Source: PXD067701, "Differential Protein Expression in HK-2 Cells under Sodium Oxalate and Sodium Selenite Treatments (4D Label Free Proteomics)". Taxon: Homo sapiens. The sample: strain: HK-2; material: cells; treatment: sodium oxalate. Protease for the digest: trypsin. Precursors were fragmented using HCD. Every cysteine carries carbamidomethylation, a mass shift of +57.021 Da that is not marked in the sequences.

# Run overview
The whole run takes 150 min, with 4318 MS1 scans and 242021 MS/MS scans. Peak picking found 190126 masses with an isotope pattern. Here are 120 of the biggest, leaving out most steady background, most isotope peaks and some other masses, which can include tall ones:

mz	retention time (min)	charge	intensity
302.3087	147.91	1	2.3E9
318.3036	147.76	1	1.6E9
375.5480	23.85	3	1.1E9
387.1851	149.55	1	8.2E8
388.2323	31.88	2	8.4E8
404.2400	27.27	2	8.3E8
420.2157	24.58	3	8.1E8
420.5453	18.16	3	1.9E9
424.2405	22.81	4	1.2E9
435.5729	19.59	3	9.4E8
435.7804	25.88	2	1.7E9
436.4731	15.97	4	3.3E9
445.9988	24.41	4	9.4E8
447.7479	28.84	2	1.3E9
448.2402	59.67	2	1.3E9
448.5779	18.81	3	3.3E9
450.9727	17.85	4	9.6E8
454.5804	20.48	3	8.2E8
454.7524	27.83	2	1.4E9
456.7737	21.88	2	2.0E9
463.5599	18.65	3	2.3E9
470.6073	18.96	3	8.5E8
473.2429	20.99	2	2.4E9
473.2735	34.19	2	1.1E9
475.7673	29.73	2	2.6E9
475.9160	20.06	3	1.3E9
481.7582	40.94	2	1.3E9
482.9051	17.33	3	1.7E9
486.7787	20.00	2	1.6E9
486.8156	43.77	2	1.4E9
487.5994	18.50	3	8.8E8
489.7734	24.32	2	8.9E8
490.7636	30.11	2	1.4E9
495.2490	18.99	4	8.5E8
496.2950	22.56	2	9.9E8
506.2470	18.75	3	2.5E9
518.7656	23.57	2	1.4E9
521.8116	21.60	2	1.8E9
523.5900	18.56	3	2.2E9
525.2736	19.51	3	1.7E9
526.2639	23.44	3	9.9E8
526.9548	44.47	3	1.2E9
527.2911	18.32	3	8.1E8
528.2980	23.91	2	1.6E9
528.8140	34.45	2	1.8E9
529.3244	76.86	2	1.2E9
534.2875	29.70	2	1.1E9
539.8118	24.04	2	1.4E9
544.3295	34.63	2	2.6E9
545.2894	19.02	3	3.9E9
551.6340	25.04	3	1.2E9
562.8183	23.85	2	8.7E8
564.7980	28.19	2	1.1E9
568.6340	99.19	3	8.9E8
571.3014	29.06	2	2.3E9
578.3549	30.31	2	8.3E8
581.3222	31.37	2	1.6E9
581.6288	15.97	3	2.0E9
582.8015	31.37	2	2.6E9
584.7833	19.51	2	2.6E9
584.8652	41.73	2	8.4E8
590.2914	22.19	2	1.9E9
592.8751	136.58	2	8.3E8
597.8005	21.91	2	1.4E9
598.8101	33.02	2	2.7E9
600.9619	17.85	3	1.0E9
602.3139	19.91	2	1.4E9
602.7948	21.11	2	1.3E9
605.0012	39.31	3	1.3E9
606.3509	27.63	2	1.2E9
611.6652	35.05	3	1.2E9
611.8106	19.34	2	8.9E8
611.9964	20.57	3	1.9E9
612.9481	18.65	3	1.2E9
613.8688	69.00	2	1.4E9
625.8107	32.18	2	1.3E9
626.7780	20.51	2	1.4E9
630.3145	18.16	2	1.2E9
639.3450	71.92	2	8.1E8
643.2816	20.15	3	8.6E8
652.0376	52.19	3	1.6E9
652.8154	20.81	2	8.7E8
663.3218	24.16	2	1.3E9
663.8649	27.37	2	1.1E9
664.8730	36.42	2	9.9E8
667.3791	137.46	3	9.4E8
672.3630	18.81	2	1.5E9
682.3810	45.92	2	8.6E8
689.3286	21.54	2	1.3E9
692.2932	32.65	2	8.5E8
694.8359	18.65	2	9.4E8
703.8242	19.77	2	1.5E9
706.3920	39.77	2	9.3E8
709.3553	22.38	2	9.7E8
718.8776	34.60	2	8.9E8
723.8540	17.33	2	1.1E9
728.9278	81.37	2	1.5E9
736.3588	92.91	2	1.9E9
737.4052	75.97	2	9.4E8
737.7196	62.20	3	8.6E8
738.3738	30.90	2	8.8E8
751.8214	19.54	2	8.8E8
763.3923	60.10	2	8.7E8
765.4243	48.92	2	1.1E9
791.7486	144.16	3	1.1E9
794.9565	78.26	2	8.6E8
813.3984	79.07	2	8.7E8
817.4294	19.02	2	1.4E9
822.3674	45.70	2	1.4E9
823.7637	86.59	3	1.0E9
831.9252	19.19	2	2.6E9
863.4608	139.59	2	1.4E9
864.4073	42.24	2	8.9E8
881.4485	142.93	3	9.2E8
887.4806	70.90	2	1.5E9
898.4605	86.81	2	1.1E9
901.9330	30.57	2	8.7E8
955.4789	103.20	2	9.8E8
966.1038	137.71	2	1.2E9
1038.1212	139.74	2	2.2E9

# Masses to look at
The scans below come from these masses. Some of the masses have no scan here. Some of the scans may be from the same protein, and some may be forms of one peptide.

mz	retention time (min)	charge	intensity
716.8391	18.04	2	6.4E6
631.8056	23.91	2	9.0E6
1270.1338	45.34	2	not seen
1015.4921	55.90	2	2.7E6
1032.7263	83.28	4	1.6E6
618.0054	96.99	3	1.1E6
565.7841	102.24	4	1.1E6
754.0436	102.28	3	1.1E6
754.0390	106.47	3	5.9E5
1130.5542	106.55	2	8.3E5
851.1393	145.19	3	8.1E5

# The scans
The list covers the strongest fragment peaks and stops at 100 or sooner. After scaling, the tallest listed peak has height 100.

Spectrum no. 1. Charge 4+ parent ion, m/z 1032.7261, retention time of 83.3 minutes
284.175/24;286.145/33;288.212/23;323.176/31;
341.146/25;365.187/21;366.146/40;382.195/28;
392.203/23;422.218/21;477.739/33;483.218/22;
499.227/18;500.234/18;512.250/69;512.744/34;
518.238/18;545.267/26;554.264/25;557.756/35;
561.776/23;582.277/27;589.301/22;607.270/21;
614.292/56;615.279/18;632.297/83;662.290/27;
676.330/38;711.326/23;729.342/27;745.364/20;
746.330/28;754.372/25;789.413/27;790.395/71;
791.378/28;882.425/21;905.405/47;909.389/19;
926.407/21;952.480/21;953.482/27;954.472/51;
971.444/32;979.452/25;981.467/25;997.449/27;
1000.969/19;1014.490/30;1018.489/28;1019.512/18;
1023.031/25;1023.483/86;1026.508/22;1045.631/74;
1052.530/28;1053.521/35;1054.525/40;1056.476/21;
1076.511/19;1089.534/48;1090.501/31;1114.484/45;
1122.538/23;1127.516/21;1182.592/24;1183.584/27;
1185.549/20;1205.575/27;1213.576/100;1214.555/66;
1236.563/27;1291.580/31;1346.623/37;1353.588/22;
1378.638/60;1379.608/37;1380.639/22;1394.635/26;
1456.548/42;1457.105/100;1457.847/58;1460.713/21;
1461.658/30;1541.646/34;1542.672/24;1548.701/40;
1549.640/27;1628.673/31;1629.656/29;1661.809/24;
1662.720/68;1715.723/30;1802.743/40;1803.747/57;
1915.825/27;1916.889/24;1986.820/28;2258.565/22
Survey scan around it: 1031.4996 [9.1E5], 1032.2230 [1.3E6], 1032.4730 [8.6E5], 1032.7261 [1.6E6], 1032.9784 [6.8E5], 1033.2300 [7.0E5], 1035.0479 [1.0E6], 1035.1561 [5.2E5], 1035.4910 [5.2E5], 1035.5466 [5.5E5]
Best hit: LHMYSPPQCVPENTGYTYALSSSYSSDALDFETEHK as its M+3 isotope, likely; or LHMYSPPQCVPEN[+0.9840]TGYTYALSSSYSSDALDFETEHK as its M+2 isotope, unlikely
Deamidation and a 13C precursor both add about 1 Da.
Assigned peaks (first sequence): 284.175 (y2), 382.195 (b3), 545.267 (y9 2+), 607.270 (b10 2+), 632.297 (b5), 711.326 (b6-H2O), 729.342 (b6), 905.405 (y7), 971.444 (y26 3+), 1018.489 (y8), 1089.534 (y9), 1114.484 (b9), 1291.580 (y11), 1378.638 (y12), 1541.646 (y13), 1715.723 (y15), 1802.743 (y16), 1803.747 (y16 iso1), 1915.825 (y17)

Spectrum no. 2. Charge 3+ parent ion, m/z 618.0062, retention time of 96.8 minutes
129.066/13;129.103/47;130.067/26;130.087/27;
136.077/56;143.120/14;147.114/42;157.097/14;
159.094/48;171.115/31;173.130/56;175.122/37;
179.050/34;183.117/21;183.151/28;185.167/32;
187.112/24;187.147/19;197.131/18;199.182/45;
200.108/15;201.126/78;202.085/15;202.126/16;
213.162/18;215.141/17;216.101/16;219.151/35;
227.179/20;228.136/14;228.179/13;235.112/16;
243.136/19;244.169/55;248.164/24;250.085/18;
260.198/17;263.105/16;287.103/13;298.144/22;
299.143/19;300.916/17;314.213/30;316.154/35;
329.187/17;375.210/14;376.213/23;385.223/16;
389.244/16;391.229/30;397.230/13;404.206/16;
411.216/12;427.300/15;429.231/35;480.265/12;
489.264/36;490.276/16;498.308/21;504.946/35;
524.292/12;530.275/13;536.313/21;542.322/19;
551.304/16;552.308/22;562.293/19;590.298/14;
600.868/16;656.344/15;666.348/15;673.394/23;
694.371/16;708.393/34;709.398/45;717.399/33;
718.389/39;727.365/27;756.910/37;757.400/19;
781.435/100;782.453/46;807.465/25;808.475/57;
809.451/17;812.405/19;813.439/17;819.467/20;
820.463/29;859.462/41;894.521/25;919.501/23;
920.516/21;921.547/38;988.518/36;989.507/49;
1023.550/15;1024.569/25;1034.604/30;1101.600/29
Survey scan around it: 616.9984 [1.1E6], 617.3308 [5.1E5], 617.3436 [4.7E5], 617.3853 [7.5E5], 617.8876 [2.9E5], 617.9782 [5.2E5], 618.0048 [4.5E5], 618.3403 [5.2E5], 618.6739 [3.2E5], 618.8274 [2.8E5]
Best hit: EPLPSNILEWHYVVR, probable
Assigned peaks: 136.077 (imm(Y)), 159.094 (imm(W)), 175.122 (y1), 504.946 (y12 3+), 536.313 (y4), 551.304 (y8 2+), 656.344 (y5-NH3), 673.394 (y5), 708.393 (y11 2+), 756.910 (y12 2+), 813.439 (y13 2+), 859.462 (y6), 988.518 (y7), 1101.600 (y8)

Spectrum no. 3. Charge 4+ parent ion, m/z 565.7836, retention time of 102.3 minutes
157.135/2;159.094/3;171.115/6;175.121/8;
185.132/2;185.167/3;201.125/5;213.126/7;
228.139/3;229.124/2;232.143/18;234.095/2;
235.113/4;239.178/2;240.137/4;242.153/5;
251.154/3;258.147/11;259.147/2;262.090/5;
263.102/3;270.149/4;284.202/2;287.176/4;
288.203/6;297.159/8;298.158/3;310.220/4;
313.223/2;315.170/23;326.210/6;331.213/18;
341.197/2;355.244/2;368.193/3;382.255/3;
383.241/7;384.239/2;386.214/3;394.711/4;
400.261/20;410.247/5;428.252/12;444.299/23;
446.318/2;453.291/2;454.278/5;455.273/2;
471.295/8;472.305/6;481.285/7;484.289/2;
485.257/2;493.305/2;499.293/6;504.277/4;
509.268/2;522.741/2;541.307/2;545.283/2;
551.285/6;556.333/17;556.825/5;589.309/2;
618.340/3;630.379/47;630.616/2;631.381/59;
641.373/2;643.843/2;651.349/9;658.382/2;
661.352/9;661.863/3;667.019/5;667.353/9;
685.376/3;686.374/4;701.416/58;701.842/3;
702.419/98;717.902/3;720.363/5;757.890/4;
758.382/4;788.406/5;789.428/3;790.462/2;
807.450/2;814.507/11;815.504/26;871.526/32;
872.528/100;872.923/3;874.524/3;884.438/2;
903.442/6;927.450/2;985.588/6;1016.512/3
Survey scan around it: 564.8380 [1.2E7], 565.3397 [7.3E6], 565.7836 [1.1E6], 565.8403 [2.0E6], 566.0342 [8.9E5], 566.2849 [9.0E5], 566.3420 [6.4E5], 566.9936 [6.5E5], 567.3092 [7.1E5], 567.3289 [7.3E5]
Best hit: TCFSLHLDGNVLDHFSELR, probable
Assigned peaks: 175.121 (y1), 234.095 (a2), 262.090 (b2), 288.203 (y2), 394.711 (y6 2+), 504.277 (y4), 551.285 (y14 3+), 643.843 (y11 2+), 651.349 (y5), 667.019 (y17 3+), 667.353 (y17 3+ iso1), 720.363 (y18 3+), 757.890 (y13 2+), 788.406 (y6), 903.442 (y7), 1016.512 (y8)

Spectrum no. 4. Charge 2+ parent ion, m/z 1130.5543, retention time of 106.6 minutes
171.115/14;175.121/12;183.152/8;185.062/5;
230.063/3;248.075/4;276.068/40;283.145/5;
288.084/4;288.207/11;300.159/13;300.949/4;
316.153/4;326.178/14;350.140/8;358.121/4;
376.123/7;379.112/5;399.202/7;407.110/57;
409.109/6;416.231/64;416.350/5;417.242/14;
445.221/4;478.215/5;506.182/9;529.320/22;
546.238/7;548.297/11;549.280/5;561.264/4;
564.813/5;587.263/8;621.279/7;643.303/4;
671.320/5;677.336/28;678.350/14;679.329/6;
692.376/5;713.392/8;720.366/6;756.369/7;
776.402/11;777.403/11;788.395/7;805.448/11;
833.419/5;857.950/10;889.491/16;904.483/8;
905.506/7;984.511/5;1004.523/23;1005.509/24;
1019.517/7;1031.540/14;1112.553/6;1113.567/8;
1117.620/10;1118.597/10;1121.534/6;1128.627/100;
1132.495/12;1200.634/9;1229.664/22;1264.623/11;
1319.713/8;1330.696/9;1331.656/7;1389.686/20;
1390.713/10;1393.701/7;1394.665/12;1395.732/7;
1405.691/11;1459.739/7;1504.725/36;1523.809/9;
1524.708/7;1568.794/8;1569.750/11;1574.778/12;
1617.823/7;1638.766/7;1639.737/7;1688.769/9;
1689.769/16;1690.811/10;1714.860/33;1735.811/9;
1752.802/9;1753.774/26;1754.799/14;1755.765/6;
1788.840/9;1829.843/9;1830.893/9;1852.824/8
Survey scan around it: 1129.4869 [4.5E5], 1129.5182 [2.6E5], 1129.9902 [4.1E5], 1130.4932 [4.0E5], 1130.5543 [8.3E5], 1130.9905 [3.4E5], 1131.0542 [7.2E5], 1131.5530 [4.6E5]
Best hit: GLEMDPIDCTPPEYILPGSR, confident
Assigned peaks: 171.115 (b2), 175.121 (y1), 300.159 (b3), 376.123 (internal EMD), 399.202 (y4-NH3), 416.231 (y4), 529.320 (y5), 546.238 (b5), 564.813 (y10 2+), 713.392 (internal PPEYIL), 756.369 (b7), 857.950 (y15 2+), 1121.534 (precursor-H2O 2+), 1128.627 (y10), 1132.495 (b10), 1229.664 (y11), 1389.686 (y12), 1504.725 (y13), 1617.823 (y14), 1714.860 (y15)

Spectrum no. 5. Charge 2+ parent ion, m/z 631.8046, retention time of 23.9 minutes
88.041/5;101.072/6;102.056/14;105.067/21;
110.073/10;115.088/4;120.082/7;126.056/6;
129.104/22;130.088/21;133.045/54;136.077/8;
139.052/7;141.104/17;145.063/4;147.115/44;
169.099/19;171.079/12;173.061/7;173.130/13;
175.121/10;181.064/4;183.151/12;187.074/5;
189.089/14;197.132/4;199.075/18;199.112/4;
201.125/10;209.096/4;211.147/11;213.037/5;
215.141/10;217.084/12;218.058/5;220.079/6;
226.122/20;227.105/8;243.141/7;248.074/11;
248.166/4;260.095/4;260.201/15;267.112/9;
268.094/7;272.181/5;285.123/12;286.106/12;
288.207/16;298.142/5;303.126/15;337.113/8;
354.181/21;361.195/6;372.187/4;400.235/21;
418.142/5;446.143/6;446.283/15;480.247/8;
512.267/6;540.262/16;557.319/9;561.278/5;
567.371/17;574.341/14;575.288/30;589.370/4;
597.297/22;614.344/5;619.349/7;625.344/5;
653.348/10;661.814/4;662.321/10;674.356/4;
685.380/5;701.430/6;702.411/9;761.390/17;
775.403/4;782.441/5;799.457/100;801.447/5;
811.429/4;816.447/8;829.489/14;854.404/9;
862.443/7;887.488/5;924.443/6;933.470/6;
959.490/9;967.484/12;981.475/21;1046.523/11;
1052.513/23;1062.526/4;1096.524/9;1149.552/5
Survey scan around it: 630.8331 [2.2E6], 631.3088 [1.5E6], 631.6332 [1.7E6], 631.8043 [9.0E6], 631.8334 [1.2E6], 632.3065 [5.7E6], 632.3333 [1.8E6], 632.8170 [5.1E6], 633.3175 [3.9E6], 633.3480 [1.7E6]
Best hit: ESSCPQQWIK, confident
Assigned peaks: 101.072 (imm(Q)), 102.056 (a1), 129.104 (y1-H2O), 130.088 (y1-NH3), 133.045 (imm(C(cam))), 147.115 (y1), 189.089 (a2), 199.075 (b2-H2O), 217.084 (b2), 260.201 (y2), 286.106 (b3-H2O), 354.181 (internal PQQ), 400.235 (y6 2+), 446.143 (b4-H2O), 446.283 (y3), 480.247 (y7 2+), 540.262 (internal PQQW), 557.319 (y4-NH3), 574.341 (y4), 653.348 (internal PQQWI), 685.380 (y5-NH3), 799.457 (y6), 959.490 (y7), 1046.523 (y8)

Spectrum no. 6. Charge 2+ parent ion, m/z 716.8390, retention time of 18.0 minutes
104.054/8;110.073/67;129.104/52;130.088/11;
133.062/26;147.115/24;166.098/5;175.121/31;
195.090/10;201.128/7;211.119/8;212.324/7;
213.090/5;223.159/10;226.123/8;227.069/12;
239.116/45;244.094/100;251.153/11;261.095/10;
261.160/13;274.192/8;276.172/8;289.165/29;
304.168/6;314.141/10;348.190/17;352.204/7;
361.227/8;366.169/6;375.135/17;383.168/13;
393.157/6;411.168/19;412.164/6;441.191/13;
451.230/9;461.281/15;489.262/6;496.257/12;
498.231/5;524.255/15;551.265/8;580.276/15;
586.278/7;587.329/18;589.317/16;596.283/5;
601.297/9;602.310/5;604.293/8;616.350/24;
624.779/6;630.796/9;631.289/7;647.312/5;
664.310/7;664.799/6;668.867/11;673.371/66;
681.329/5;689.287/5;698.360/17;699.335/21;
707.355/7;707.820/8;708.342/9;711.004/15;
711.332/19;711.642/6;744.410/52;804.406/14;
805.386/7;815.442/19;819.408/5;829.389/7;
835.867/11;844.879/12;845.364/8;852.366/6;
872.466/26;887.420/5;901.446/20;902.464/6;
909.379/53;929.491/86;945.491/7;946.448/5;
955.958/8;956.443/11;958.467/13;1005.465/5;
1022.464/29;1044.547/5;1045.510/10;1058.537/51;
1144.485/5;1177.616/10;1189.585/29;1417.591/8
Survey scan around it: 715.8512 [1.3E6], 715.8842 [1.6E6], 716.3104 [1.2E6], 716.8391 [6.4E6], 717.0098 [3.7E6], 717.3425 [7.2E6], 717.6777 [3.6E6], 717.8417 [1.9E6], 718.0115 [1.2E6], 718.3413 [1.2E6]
Best hit: DQMEGGAAGPSASVR, confident
Assigned peaks: 104.054 (imm(M)), 175.121 (y1), 226.123 (internal AGP), 227.069 (b2-NH3), 244.094 (b2), 274.192 (y2), 361.227 (y3), 375.135 (b3), 586.278 (y13-H2O 2+), 616.350 (y6), 673.371 (y7), 707.820 (precursor-H2O 2+), 744.410 (y8), 815.442 (y9), 872.466 (y10), 929.491 (y11), 1058.537 (y12), 1189.585 (y13)

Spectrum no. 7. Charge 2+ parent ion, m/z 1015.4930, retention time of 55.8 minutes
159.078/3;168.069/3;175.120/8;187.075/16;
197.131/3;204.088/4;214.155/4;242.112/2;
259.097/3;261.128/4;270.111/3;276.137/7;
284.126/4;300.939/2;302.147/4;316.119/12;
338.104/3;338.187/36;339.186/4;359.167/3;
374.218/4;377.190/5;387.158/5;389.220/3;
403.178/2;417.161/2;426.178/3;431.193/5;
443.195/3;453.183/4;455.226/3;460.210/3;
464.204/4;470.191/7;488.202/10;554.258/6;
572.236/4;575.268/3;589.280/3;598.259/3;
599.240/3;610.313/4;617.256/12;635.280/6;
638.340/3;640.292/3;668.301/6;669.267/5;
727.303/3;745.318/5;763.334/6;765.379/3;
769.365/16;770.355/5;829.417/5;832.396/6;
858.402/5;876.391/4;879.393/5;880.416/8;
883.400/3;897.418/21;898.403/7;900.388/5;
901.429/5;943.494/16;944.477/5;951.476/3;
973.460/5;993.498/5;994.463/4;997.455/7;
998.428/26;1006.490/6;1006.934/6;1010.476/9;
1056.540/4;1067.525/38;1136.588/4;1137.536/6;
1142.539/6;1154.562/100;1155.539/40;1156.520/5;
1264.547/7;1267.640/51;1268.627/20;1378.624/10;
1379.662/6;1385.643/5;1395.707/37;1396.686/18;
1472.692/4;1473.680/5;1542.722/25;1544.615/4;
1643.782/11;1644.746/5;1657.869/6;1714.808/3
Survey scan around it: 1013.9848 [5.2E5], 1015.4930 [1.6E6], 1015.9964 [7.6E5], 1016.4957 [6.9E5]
Best hit: GEEATFQISGLQTNTDYR, confident
Assigned peaks: 159.078 (a2), 175.120 (y1), 187.075 (b2), 259.097 (internal EE), 276.137 (internal FQ), 316.119 (b3), 338.187 (y2), 387.158 (b4), 389.220 (internal FQI), 460.210 (a5), 470.191 (b5-H2O), 488.202 (b5), 554.258 (y4), 617.256 (b6-H2O), 635.280 (b6), 668.301 (y5), 745.318 (b7-H2O), 763.334 (b7), 769.365 (y6), 858.402 (b8-H2O), 879.393 (y7-H2O), 897.418 (y7), 1006.490 (precursor-H2O 2+), 1010.476 (y8), 1067.525 (y9), 1137.536 (y10-NH3), 1154.562 (y10), 1267.640 (y11), 1395.707 (y12), 1643.782 (y14)

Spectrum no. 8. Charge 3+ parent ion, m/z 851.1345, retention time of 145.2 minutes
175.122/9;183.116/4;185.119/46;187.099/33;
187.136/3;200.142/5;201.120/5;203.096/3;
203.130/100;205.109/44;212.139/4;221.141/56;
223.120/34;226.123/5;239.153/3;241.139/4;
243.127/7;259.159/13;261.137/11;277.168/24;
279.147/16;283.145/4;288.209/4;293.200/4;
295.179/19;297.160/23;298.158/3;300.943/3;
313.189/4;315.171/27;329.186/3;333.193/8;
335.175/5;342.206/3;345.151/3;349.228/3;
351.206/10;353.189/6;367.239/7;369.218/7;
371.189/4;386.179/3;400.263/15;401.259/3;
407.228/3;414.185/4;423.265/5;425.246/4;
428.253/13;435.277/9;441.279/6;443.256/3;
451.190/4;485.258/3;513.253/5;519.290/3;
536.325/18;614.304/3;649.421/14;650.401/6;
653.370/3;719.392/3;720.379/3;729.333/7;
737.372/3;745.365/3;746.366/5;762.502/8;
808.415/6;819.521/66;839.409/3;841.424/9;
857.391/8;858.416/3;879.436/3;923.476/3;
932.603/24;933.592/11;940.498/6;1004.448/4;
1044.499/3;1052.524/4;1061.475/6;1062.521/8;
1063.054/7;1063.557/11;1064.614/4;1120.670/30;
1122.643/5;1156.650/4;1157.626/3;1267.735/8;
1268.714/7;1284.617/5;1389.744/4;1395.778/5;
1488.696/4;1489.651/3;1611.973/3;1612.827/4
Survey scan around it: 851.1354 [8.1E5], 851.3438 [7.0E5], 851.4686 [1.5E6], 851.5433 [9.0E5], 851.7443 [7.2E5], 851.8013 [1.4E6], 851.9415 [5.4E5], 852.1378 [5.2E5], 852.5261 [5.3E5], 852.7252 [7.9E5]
Best hit: VTNIPQGMVTDQFGMIGLLTFIR, confident
Assigned peaks: 175.122 (y1), 183.116 (b2-H2O), 201.120 (b2), 283.145 (internal PQG), 288.209 (y2), 297.160 (b3-H2O), 315.171 (b3), 329.186 (internal TNI), 400.263 (a4), 401.259 (y7-H2O 2+), 414.185 (internal PQGM), 428.253 (b4), 435.277 (y3), 513.253 (internal PQGMV), 519.290 (y4-NH3), 536.325 (y4), 614.304 (internal PQGMVT), 649.421 (y5), 653.370 (b6), 762.502 (y6), 819.521 (y7), 841.424 (b8), 923.476 (b9-NH3), 932.603 (y8), 940.498 (b9), 1120.670 (y10), 1267.735 (y11), 1284.617 (b12), 1395.778 (y12), 1488.696 (b14)

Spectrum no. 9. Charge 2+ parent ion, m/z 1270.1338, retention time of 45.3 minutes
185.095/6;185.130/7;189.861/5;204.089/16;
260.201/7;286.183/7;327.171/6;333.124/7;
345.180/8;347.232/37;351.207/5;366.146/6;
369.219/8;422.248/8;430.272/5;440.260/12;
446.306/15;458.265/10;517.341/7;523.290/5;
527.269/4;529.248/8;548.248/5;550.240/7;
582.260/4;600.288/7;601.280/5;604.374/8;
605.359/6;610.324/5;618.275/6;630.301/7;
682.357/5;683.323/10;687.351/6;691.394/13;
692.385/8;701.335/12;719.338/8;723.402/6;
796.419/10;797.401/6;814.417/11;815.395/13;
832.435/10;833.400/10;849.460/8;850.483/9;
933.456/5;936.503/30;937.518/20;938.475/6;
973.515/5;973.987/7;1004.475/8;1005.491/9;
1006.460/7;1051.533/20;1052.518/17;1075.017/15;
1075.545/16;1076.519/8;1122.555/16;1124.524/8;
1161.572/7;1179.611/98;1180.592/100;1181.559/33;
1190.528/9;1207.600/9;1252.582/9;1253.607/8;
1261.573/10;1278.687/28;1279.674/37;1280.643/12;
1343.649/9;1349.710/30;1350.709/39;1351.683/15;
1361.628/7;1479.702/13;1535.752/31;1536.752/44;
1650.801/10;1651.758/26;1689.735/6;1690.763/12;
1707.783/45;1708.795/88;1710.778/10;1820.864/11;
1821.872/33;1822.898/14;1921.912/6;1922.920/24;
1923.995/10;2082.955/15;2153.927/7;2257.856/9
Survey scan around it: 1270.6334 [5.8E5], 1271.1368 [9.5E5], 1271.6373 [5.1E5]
Best hit: LATTACTLGDGEAVGADSGTSSAVSLK, confident
Assigned peaks: 185.130 (b2), 260.201 (y2), 333.124 (internal TAC), 345.180 (internal ATTA), 347.232 (y3), 369.219 (b4-H2O), 446.306 (y4), 458.265 (b5), 517.341 (y5), 600.288 (b6-H2O), 604.374 (y6), 691.394 (y7), 701.335 (b7-H2O), 719.338 (b7), 814.417 (b8-H2O), 832.435 (b8), 849.460 (y9), 936.503 (y10), 1004.475 (b10), 1051.533 (y11), 1122.555 (y12), 1161.572 (y13-H2O), 1190.528 (b12), 1261.573 (b13), 1349.710 (y15), 1350.709 (y15 iso1), 1535.752 (y17), 1536.752 (y17 iso1), 1650.801 (y18), 1690.763 (b18), 1707.783 (y19), 1708.795 (y19 iso1), 1820.864 (y20), 1921.912 (y21)

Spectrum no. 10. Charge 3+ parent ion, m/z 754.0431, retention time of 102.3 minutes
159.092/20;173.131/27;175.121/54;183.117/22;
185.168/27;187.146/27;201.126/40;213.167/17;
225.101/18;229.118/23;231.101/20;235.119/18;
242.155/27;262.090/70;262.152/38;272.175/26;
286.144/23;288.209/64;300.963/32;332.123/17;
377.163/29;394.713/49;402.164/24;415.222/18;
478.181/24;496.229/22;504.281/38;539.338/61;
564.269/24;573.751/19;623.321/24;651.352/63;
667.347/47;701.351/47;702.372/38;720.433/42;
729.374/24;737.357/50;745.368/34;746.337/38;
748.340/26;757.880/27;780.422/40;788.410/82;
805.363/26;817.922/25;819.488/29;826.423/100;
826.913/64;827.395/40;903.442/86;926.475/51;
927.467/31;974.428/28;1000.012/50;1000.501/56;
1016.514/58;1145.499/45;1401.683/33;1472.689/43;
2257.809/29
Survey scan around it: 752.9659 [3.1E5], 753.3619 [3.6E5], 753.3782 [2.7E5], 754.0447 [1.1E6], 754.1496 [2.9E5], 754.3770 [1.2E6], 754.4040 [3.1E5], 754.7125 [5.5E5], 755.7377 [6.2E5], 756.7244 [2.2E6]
Same neutral mass as scan 3, at another charge and at about the same time. Recurring here: scan 3's y2, y4, y5, y6, y6 2+, y7, y8 and y13 2+.
Best hit: TCFSLHLDGNVLDHFSELR, confident
Assigned peaks: 173.131 (internal SL-CO), 175.121 (y1), 201.126 (internal SL), 229.118 (internal LD), 262.090 (b2), 288.209 (y2), 394.713 (y6 2+), 478.181 (b4-H2O), 504.281 (y4), 651.352 (y5), 701.351 (y12 2+), 746.337 (b6), 757.880 (y13 2+), 788.410 (y6), 805.363 (b14 2+), 826.423 (y14 2+), 903.442 (y7), 926.475 (y16 2+), 974.428 (b8), 1000.012 (y17 2+), 1016.514 (y8), 1145.499 (b10), 1401.683 (y12), 1472.689 (b13)

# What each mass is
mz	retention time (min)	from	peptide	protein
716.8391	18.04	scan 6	DQMEGGAAGPSASVR	SUN1
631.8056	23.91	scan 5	ESSCPQQWIK	COA6
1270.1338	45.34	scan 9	LATTACTLGDGEAVGADSGTSSAVSLK	SUN1
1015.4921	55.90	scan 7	GEEATFQISGLQTNTDYR	FNDC3B
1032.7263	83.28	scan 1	LHMYSPPQCVPENTGYTYALSSSYSSDALDFETEHK as its M+3 isotope (uncertain)	SUN1
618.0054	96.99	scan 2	EPLPSNILEWHYVVR	UBE2J2
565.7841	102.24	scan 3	TCFSLHLDGNVLDHFSELR	CLUH
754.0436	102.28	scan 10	TCFSLHLDGNVLDHFSELR	CLUH
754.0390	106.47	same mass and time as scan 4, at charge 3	GLEMDPIDCTPPEYILPGSR	CLUH
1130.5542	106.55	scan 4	GLEMDPIDCTPPEYILPGSR	CLUH
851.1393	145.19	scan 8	VTNIPQGMVTDQFGMIGLLTFIR	CNOT2

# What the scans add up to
- Scans 1, 6 and 9: 3 peptides of SUN domain-containing protein 1 (SUN1, O94901). These scans cover residues 6-41, 58-84 and 398-412 of its 785 residues.
- Scans 3, 4 and 10: 2 peptides of Clustered mitochondria protein homolog (CLUH, O75153). These scans cover residues 87-105 and 176-195 of its 1309 residues.